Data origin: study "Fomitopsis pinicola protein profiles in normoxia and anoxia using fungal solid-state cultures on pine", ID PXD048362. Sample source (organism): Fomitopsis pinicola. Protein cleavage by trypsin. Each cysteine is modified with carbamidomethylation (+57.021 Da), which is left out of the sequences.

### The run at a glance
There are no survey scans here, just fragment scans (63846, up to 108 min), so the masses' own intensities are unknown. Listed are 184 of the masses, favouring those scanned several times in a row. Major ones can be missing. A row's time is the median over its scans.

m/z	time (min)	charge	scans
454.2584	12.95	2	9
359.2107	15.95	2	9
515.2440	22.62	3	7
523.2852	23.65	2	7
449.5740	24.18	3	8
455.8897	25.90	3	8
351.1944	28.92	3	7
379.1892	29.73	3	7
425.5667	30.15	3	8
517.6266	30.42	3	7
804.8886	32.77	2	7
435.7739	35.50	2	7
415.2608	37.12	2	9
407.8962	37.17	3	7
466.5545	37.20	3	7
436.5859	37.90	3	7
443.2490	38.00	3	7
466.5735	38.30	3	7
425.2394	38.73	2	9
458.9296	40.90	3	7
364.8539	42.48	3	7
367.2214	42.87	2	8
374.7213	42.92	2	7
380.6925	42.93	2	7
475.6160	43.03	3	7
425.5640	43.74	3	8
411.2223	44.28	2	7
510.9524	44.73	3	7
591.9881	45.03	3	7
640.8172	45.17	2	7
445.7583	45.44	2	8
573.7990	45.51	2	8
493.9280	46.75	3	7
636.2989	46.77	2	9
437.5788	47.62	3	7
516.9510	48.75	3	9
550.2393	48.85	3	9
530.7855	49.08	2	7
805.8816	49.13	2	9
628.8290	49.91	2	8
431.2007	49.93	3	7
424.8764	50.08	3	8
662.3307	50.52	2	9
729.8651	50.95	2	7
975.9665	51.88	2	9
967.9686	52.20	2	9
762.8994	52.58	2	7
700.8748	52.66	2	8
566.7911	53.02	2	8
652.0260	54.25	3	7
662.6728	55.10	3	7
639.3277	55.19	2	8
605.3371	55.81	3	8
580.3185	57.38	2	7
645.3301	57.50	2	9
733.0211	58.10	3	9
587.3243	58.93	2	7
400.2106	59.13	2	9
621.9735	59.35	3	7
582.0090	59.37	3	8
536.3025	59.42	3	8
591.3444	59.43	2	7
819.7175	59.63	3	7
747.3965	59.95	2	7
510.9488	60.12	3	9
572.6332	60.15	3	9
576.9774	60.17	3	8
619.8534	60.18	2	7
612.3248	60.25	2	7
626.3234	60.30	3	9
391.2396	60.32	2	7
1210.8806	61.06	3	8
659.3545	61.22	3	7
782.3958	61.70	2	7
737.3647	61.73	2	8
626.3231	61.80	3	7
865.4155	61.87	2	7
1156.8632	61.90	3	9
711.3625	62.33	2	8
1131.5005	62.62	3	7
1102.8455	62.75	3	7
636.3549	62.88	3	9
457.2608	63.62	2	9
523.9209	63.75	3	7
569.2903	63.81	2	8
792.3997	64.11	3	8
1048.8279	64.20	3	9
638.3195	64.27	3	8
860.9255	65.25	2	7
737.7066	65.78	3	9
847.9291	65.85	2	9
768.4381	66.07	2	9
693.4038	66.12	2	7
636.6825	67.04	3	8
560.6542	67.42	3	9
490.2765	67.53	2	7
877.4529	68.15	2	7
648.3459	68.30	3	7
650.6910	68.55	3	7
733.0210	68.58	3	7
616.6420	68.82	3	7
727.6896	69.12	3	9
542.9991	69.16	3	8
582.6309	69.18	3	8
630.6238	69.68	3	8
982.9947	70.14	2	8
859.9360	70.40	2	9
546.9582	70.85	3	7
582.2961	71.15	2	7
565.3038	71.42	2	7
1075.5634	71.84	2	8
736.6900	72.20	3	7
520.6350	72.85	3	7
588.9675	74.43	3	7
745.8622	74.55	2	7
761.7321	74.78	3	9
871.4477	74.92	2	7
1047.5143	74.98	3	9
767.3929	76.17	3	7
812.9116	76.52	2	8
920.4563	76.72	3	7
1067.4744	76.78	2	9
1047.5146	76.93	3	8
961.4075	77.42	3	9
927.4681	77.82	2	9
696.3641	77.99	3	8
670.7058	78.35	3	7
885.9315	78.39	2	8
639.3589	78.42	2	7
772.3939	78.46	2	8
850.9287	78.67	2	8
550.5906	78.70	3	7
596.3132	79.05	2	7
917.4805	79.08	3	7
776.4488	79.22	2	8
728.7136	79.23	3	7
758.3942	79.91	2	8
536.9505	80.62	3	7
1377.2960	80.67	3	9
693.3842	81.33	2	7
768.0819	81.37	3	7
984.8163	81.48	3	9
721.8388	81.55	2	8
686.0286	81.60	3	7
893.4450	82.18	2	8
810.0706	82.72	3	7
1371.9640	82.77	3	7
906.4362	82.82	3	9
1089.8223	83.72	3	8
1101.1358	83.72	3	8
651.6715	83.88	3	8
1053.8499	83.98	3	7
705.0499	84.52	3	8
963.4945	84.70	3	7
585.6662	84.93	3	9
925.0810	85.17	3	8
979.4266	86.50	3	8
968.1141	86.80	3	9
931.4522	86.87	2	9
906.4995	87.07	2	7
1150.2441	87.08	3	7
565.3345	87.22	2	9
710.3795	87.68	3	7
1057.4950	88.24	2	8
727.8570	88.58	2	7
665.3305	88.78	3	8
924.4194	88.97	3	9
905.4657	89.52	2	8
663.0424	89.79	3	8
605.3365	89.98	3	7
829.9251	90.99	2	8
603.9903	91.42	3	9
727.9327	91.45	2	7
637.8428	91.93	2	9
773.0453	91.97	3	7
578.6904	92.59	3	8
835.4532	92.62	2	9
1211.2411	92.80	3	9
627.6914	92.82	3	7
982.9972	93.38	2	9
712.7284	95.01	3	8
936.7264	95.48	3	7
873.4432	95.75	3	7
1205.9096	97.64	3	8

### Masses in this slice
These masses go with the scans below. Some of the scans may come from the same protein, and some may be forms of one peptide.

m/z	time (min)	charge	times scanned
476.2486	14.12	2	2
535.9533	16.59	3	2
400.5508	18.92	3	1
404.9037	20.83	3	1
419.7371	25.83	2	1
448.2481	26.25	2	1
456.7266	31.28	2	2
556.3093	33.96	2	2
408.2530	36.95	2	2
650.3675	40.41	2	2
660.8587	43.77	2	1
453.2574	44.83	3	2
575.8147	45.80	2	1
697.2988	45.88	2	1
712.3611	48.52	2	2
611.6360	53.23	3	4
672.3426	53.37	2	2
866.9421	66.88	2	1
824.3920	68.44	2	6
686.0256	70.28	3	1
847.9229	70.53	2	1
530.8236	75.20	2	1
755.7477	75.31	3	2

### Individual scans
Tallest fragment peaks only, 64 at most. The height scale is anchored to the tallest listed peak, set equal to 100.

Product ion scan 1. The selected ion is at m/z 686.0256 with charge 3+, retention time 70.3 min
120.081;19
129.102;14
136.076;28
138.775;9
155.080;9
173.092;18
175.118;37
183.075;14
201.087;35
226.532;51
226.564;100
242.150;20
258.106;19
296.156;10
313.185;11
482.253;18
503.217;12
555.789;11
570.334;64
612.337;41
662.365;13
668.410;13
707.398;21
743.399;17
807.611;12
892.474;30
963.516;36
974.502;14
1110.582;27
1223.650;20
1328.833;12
Matches:
#1 EALQEYVLFAGQHPAGGLR [secure, 99%]
Identified fragments: 120.081 (Imm-F), 136.076 (Imm-Y), 173.092 (a2+), 175.118 (y1+), 183.075 (b2-H2O+), 201.087 (b2+), 242.150 (internal LQ), 258.106 (internal QE), 296.156 (b3-H2O+), 313.185 (internal ALQ), 482.253 (y10++), 555.789 (y11++), 570.334 (y6+), 612.337 (y12++), 707.398 (y7+), 743.399 (y14++), 892.474 (y9+), 963.516 (y10+), 1110.582 (y11+), 1223.650 (y12+)

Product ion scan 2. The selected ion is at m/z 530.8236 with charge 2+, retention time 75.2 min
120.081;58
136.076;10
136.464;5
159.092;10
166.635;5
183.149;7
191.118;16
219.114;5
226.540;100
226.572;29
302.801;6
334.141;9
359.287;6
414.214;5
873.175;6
Matches:
#1 FADAILLAVK [uncertain, 60%]
Identified fragments: 120.081 (Imm-F), 191.118 (a2+), 219.114 (b2+), 334.141 (b3+)

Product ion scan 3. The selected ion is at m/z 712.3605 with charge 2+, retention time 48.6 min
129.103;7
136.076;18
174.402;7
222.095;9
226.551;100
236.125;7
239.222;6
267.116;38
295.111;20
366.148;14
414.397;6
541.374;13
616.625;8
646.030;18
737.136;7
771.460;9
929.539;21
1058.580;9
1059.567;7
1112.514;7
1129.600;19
Matches:
#1 MYAEGTTEPLLAK [probable, 90%]
Identified fragments: 129.103 (y1-H2O+), 136.076 (Imm-Y), 267.116 (a2+), 295.111 (b2+), 366.148 (b3+), 541.374 (y5+), 771.460 (y7+), 929.539 (y9+), 1058.580 (y10+), 1129.600 (y11+)

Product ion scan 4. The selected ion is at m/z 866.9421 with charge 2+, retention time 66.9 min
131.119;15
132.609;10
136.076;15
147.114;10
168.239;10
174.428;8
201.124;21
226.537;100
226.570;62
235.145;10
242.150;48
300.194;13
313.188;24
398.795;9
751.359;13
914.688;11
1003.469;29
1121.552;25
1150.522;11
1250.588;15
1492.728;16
Matches:
#1 LQAAVEGEALGAFAEEK [probable, 90%]
Identified fragments: 147.114 (y1+), 242.150 (b2+), 313.188 (b3+), 751.359 (y7+), 1121.552 (y11+), 1250.588 (y12+)

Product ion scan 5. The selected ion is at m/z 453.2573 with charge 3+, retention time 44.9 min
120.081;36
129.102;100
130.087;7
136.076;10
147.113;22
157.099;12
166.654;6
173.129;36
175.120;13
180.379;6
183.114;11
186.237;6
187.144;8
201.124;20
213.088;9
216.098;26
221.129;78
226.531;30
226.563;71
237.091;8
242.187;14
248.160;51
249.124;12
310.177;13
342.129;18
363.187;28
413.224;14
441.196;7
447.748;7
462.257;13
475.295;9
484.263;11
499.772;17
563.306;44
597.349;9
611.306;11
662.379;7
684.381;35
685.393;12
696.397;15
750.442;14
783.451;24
Matches:
#1 LKLPDEVTVDTK [secure, 99%]
Identified fragments: 129.102 (y1-H2O+), 130.087 (y1-NH3+), 147.113 (y1+), 242.187 (b2+), 248.160 (y2+), 342.129 (internal PDE), 363.187 (y3+), 441.196 (internal PDEV), 462.257 (y4+), 563.306 (y5+), 662.379 (y6+), 696.397 (b6+)
Probable co-eluting peptide: TFLSQVSIAHTR [z=3] - 175.120 (y1+), 249.124 (b2+), 413.224 (y3+), 484.263 (y4+), 597.349 (y5+), 684.381 (y6+), 783.451 (y7+)

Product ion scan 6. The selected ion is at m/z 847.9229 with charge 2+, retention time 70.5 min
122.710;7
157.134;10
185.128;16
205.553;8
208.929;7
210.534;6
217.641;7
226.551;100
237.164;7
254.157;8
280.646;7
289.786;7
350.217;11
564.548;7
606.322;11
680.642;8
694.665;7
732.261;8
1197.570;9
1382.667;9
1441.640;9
Matches: not identified

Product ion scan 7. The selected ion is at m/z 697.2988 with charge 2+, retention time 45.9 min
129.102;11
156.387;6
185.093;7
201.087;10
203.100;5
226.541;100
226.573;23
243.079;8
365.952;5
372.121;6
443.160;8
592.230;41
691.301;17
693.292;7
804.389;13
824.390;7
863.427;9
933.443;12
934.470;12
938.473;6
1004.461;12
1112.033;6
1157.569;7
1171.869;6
Matches:
#1 EMEAELVPCCR [secure, 99%]
Identified fragments: 243.079 (b2-H2O+), 372.121 (b3-H2O+), 443.160 (b4-H2O+), 592.230 (y4+), 691.301 (y5+), 804.389 (y6+), 933.443 (y7+), 1004.461 (y8+)

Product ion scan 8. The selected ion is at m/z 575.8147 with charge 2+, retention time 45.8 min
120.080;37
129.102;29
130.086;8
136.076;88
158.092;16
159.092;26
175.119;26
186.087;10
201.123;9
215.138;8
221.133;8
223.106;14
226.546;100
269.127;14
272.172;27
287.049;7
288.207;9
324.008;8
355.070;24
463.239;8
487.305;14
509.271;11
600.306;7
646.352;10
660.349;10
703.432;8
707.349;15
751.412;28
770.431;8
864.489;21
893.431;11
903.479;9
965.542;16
Matches:
#1 NATLTYLAAGR [secure, 99%]
Identified fragments: 136.076 (Imm-Y), 158.092 (a2+), 175.119 (y1+), 186.087 (b2+), 269.127 (b3-H2O+), 487.305 (y5+), 751.412 (y7+), 864.489 (y8+), 965.542 (y9+)

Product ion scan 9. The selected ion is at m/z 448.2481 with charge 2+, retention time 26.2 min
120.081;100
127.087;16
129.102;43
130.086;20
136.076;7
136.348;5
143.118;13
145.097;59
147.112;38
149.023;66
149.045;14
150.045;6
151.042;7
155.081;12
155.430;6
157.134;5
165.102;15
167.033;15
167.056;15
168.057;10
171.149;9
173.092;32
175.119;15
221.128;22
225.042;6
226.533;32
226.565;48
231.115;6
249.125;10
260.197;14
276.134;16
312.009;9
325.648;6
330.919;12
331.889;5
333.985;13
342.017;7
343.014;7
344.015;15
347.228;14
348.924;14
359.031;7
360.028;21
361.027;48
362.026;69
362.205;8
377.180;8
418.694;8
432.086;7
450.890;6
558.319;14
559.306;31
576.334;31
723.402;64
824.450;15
Matches:
#1 ATFQTSLK [secure, 99%]
Identified fragments: 120.081 (Imm-F), 129.102 (y1-H2O+), 130.086 (y1-NH3+), 145.097 (a2+), 147.112 (y1+), 155.081 (b2-H2O+), 173.092 (b2+), 221.128 (internal TF-CO), 249.125 (internal TF), 260.197 (y2+), 276.134 (internal FQ), 347.228 (y3+), 362.205 (y6++), 377.180 (internal TFQ), 558.319 (y5-H2O+), 559.306 (y5-NH3+), 576.334 (y5+), 723.402 (y6+), 824.450 (y7+)

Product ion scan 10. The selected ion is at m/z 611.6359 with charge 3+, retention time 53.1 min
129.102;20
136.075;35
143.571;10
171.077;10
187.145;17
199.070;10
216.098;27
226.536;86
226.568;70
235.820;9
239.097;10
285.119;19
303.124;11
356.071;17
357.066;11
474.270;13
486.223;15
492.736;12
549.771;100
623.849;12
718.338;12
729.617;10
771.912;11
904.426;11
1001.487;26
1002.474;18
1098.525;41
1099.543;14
Matches:
#1 TNSVGLYPPWEDGGRGK [probable, 90%]
Identified fragments: 129.102 (y1-H2O+), 136.075 (Imm-Y), 199.070 (b2-NH3+), 216.098 (b2+), 285.119 (b3-H2O+), 474.270 (y5+), 492.736 (y9-NH3++), 549.771 (y10++), 718.338 (y7+), 904.426 (y8+), 1001.487 (y9+), 1098.525 (y10+)

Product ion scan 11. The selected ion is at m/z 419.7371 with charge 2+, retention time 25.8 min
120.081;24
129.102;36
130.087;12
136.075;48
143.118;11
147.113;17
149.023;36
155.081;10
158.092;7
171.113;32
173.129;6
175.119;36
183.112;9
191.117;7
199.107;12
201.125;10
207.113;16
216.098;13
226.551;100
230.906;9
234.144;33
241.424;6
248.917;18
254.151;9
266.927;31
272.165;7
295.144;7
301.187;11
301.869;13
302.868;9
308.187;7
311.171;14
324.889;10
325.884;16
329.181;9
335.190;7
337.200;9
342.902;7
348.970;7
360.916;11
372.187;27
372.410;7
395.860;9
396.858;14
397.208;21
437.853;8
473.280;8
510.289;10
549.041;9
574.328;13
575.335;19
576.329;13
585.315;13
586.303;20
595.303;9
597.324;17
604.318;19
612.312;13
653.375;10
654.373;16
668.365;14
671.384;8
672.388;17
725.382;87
Matches:
#1 LGASLYSK [secure, 99%]
Identified fragments: 129.102 (y1-H2O+), 130.087 (y1-NH3+), 136.075 (Imm-Y), 143.118 (a2+), 147.113 (y1+), 171.113 (b2+), 216.098 (internal GAS), 234.144 (y2+), 301.187 (a4+), 311.171 (b4-H2O+), 329.181 (b4+), 397.208 (y3+), 510.289 (y4+), 597.324 (y5+), 668.365 (y6+), 725.382 (y7+)
Probable co-eluting peptide: KADGPLPTANIR [z=3] - 175.119 (y1+), 372.187 (b4+), 473.280 (y4+), 574.328 (y5+), 671.384 (y6+)

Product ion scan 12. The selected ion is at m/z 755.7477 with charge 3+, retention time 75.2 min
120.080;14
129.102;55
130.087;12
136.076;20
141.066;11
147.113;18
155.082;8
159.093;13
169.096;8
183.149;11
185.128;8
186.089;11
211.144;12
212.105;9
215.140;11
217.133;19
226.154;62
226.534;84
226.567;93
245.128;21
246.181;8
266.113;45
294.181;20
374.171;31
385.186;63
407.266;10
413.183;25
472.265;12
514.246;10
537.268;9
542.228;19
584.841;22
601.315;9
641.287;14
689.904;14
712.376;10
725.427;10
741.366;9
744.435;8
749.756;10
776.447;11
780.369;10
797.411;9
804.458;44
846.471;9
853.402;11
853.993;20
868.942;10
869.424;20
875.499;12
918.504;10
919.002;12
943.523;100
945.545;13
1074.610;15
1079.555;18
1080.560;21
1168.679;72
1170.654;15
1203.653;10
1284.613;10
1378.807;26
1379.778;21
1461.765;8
Matches:
#1 QGPFEVGTAPIPKPGPGEVLFK [secure, 99%]
Identified fragments: 120.080 (Imm-F), 129.102 (y1-H2O+), 130.087 (y1-NH3+), 147.113 (y1+), 155.082 (internal GP), 169.096 (internal AP), 183.149 (internal PI-CO), 186.089 (b2+), 211.144 (internal PI), 212.105 (internal GPG), 217.133 (internal PF-CO), 226.154 (internal PK), 245.128 (internal PF), 266.113 (b3-NH3+), 294.181 (y2+), 374.171 (internal PFE), 407.266 (y3+), 413.183 (b4-NH3+), 472.265 (y9++), 537.268 (internal PGPGEV), 542.228 (b5-NH3+), 584.841 (y11++), 641.287 (b6-NH3+), 689.904 (y13++), 725.427 (y14++), 749.756 (precursor-H2O+++), 804.458 (y16++), 846.471 (y8+), 853.993 (y17++), 869.424 (b9-H2O+), 918.504 (y18++), 919.002 (y18++ isotope), 943.523 (y9+), 1079.555 (b11-H2O+), 1080.560 (b11-H2O+ isotope), 1168.679 (y11+), 1378.807 (y13+)

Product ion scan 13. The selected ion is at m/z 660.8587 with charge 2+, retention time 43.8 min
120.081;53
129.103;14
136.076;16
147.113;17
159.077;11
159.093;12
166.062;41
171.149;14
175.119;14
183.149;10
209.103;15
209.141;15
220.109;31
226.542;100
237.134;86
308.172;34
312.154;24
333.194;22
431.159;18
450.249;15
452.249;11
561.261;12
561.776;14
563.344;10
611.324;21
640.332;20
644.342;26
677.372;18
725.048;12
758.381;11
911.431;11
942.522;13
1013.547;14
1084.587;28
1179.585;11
Matches:
#1 VHAAALNPVDWK [secure, 99%]
Identified fragments: 129.103 (y1-H2O+), 147.113 (y1+), 159.093 (Imm-W), 209.103 (internal HA), 209.141 (a2+), 237.134 (b2+), 308.172 (b3+), 312.154 (internal PVD), 333.194 (y2+), 450.249 (b5+), 611.324 (y11++), 644.342 (y5+), 677.372 (b7+), 758.381 (y6+), 942.522 (y8+), 1013.547 (y9+), 1084.587 (y10+)

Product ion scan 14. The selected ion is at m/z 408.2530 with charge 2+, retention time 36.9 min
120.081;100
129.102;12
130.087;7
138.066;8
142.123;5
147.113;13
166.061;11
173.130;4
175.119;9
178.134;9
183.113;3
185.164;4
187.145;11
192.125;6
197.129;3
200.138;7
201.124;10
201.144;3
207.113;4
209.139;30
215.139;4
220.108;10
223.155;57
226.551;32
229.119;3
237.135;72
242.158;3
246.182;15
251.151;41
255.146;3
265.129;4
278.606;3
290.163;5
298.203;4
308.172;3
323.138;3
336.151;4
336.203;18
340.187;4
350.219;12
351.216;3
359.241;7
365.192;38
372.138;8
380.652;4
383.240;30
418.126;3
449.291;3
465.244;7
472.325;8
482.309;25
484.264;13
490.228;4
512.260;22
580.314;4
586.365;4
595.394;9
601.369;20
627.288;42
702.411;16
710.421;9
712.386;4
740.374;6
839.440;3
Matches:
#1 LTEIALR [probable, 90%]
Identified fragments: 175.119 (y1+), 187.145 (a2+), 197.129 (b2-H2O+), 215.139 (b2+), 359.241 (y3+), 472.325 (y4+), 601.369 (y5+), 702.411 (y6+)

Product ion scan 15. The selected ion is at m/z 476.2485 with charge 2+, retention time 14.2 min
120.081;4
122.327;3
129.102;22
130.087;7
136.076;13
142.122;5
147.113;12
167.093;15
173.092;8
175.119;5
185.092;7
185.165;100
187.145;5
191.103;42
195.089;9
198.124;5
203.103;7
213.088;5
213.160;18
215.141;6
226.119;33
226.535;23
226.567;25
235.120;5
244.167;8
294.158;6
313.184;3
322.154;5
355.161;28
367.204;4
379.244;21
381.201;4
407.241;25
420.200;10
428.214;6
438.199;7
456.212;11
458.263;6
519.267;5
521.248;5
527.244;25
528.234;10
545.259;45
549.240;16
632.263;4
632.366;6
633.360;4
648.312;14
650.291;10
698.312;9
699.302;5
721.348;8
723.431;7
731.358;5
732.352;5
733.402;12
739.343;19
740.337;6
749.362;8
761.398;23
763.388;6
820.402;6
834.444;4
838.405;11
Matches:
#1 LVGHPQETA [probable, 95%]
Identified fragments: 167.093 (internal GH-CO), 173.092 (y2-H2O+), 185.165 (a2+), 191.103 (y2+), 195.089 (internal GH), 198.124 (internal PQ-CO), 213.160 (b2+), 226.119 (internal PQ), 235.120 (internal HP), 294.158 (internal VGH), 355.161 (internal PQE), 379.244 (a4+), 381.201 (b7++), 407.241 (b4+), 420.200 (internal GHPQ), 456.212 (internal PQET), 527.244 (y5-H2O+), 528.234 (y5-NH3+), 545.259 (y5+), 733.402 (a7+), 739.343 (y7+), 761.398 (b7+), 820.402 (y8-H2O+), 838.405 (y8+)

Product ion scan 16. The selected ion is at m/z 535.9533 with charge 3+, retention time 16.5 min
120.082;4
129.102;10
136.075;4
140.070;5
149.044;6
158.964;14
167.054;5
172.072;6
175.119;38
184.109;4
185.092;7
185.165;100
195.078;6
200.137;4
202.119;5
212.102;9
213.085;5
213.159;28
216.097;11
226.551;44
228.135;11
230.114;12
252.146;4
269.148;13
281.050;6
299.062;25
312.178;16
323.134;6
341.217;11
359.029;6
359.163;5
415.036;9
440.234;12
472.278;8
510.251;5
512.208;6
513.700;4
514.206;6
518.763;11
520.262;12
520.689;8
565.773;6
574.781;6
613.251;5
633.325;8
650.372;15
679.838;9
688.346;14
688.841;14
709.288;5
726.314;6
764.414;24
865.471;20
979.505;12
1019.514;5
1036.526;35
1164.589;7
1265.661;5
Matches:
#1 IVQTQGNTNIPQHR [secure, 99%]
Identified fragments: 172.072 (internal GN), 175.119 (y1+), 185.165 (a2+), 200.137 (internal VQ-CO), 202.119 (internal QT-CO), 212.102 (internal QT-H2O), 213.159 (b2+), 216.097 (internal NT), 228.135 (internal VQ), 230.114 (internal QT), 269.148 (y4++), 312.178 (y2+), 341.217 (b3+), 440.234 (y3+), 510.251 (y9-NH3++), 518.763 (y9++), 520.262 (y4-NH3+), 633.325 (y11++), 650.372 (y5+), 688.346 (y12-H2O++), 688.841 (y12-NH3++), 764.414 (y6+), 865.471 (y7+), 979.505 (y8+), 1019.514 (y9-NH3+), 1036.526 (y9+), 1164.589 (y10+)

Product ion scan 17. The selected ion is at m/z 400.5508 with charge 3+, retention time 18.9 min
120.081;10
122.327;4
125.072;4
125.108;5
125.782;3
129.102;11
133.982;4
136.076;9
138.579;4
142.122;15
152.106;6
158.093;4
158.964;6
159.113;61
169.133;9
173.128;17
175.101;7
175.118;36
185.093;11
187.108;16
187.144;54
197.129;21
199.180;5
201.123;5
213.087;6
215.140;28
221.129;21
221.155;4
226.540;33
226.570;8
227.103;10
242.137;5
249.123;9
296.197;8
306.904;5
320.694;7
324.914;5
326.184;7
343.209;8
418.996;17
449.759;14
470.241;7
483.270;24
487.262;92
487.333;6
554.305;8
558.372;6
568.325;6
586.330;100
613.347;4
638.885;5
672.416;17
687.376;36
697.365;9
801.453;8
Matches:
#1 SVDPENAALKR [secure, 99%]
Identified fragments: 158.093 (y1-NH3+), 159.113 (a2+), 175.118 (y1+), 187.108 (b2+), 449.759 (y8++), 487.333 (y4+), 558.372 (y5+), 672.416 (y6+), 801.453 (y7+)

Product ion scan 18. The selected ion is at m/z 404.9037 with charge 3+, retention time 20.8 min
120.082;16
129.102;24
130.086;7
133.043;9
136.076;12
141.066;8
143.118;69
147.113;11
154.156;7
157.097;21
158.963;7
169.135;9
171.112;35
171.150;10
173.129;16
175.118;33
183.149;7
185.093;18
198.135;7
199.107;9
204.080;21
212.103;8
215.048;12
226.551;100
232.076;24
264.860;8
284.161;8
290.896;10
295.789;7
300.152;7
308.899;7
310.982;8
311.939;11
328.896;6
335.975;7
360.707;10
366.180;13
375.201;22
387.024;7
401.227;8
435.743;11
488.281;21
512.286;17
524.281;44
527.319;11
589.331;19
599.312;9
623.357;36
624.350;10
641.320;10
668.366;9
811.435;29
Matches:
#1 KVVAEPTIAER [probable, 90%]
Identified fragments: 175.118 (y1+), 375.201 (y3+), 488.281 (y4+), 527.319 (b5+), 589.331 (y5+), 668.366 (y6-H2O+)

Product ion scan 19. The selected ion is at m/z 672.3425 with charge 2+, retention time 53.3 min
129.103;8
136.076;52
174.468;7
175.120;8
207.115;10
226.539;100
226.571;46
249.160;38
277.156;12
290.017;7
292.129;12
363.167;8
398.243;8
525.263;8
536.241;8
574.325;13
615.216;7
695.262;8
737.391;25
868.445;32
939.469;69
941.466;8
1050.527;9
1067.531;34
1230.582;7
Matches:
#1 IYQAMYNAITR [secure, 99%]
Identified fragments: 136.076 (Imm-Y), 175.120 (y1+), 249.160 (a2+), 277.156 (b2+), 292.129 (internal YQ), 363.167 (internal YQA), 525.263 (y9-H2O++), 574.325 (y5+), 737.391 (y6+), 868.445 (y7+), 939.469 (y8+), 1050.527 (b9-H2O+), 1067.531 (y9+), 1230.582 (y10+)

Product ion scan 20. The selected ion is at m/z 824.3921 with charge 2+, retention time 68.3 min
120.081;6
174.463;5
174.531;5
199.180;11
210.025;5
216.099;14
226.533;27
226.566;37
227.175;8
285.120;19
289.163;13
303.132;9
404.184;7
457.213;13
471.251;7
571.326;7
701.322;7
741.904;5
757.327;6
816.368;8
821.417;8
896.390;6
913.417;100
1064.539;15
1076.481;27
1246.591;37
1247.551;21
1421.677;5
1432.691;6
Against scan 10, the neutral mass is about 185.12 Da lighter. Recurring here: that scan's b2+. Shifted by that mass, divided by the ion's charge: that scan's y9+ to 816.368 (y7+ here), y10+ to 913.417 (y8+ here), y10++ to 457.213 (y8++ here).
Matches:
#1 TNSVGLYPPWEDGGR [secure, 99%]
Identified fragments: 216.099 (b2+), 285.120 (b3-H2O+), 289.163 (y3+), 303.132 (b3+), 457.213 (y8++), 816.368 (y7+), 896.390 (y8-NH3+), 913.417 (y8+), 1076.481 (y9+), 1246.591 (y11+), 1432.691 (y13+)

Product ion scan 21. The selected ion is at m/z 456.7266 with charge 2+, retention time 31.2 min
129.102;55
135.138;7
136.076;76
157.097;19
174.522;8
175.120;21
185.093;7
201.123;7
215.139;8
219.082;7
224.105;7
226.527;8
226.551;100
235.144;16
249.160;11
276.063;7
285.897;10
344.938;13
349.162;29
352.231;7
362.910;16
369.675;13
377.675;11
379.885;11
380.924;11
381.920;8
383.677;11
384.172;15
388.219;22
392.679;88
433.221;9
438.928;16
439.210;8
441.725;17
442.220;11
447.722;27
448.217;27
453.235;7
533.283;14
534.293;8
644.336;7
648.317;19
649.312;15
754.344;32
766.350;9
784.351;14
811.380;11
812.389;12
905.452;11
Matches: none found

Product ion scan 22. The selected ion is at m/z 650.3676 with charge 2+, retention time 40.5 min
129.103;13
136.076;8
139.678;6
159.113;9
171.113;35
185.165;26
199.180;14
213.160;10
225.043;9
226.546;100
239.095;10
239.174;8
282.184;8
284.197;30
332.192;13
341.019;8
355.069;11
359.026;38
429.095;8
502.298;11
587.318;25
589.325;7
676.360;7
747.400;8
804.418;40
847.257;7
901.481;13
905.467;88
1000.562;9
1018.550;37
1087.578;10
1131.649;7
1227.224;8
Matches:
#1 LVSVSNLPSAQGK [probable, 90%]
Identified fragments: 129.103 (y1-H2O+), 185.165 (a2+), 213.160 (b2+), 282.184 (b3-H2O+), 332.192 (y3+), 587.318 (y6+), 901.481 (y9+), 1000.562 (y10+), 1087.578 (y11+)

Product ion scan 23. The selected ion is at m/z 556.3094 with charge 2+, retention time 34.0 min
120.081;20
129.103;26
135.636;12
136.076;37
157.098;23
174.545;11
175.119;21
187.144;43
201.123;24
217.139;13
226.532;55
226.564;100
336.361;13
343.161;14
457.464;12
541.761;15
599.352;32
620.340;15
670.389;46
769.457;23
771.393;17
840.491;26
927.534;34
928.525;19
Matches:
#1 SPSAVAPVIDR [secure, 99%]
Identified fragments: 157.098 (a2+), 175.119 (y1+), 343.161 (b4+), 599.352 (y5+), 670.389 (y6+), 769.457 (y7+), 840.491 (y8+), 927.534 (y9+)

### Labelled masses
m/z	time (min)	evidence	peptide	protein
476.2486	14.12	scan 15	LVGHPQETA	Enoyl reductase (ER) domain-containing protein (S8FFX6)
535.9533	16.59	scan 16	IVQTQGNTNIPQHR	Enoyl reductase (ER) domain-containing protein (S8FFX6)
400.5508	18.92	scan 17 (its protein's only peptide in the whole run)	SVDPENAALKR	hydroxyacylglutathione hydrolase (S8FXU4) (rests on one peptide)
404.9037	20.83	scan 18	KVVAEPTIAER	Protein transport protein SEC31 (S8ESB8)
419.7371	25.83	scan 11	LGASLYSK	Enoyl reductase (ER) domain-containing protein (S8FFX6)
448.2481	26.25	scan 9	ATFQTSLK	NADP-dependent oxidoreductase domain-containing protein (S8FY28)
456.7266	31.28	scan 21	not assigned	-
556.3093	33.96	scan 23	SPSAVAPVIDR	Protein farnesyltransferase subunit beta (S8DQG1)
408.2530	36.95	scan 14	LTEIALR	NADP-dependent oxidoreductase domain-containing protein (S8FY28)
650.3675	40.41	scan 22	LVSVSNLPSAQGK	Protein transport protein SEC31 (S8ESB8)
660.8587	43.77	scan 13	VHAAALNPVDWK	Enoyl reductase (ER) domain-containing protein (S8FFX6)
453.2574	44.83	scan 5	LKLPDEVTVDTK	NADP-dependent oxidoreductase domain-containing protein (S8FY28)
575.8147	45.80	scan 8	NATLTYLAAGR	Protein transport protein SEC31 (S8ESB8)
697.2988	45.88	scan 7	EMEAELVPCCR	NADP-dependent oxidoreductase domain-containing protein (S8FY28)
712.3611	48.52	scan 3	MYAEGTTEPLLAK	NADP-dependent oxidoreductase domain-containing protein (S8FY28)
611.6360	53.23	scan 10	TNSVGLYPPWEDGGRGK	Enoyl reductase (ER) domain-containing protein (S8FFX6)
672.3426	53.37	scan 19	IYQAMYNAITR	NADP-dependent oxidoreductase domain-containing protein (S8FY28)
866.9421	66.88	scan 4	LQAAVEGEALGAFAEEK	Protein transport protein SEC31 (S8ESB8)
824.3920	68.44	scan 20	TNSVGLYPPWEDGGR	Enoyl reductase (ER) domain-containing protein (S8FFX6)
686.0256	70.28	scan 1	EALQEYVLFAGQHPAGGLR	Protein farnesyltransferase subunit beta (S8DQG1)
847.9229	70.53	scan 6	not assigned	-
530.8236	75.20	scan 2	FADAILLAVK (uncertain)	Protein transport protein SEC31 (S8ESB8), if the peptide is right
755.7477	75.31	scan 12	QGPFEVGTAPIPKPGPGEVLFK	Enoyl reductase (ER) domain-containing protein (S8FFX6)

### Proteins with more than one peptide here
- Scans 1 and 23: 2 peptides of Protein farnesyltransferase subunit beta (FOMPIDRAFT_1026539, S8DQG1, Fomitopsis schrenkii). These scans cover residues 273-283 and 374-392 of its 522 residues.
- Scans 3, 5, 7, 9, 14 and 19: 6 peptides of NADP-dependent oxidoreductase domain-containing protein (FOMPIDRAFT_1044483, S8FY28, Fomitopsis schrenkii). These scans cover residues 39-63, 79-86, 153-174 and 245-251 of its 311 residues.
- Scans 4, 8, 18 and 22: 4 peptides of Protein transport protein SEC31 (FOMPIDRAFT_1021433, S8ESB8, Fomitopsis schrenkii). These scans cover residues 415-427, 437-447, 451-467 and 818-828 of its 1468 residues. Scan 2 may belong here too.
- Scans 10, 11, 12, 13, 15, 16 and 20: 7 peptides of Enoyl reductase (ER) domain-containing protein (FOMPIDRAFT_1023738, S8FFX6, Fomitopsis schrenkii). These scans cover residues 13-46, 143-159, 275-288, 290-297 and 338-346 of its 346 residues.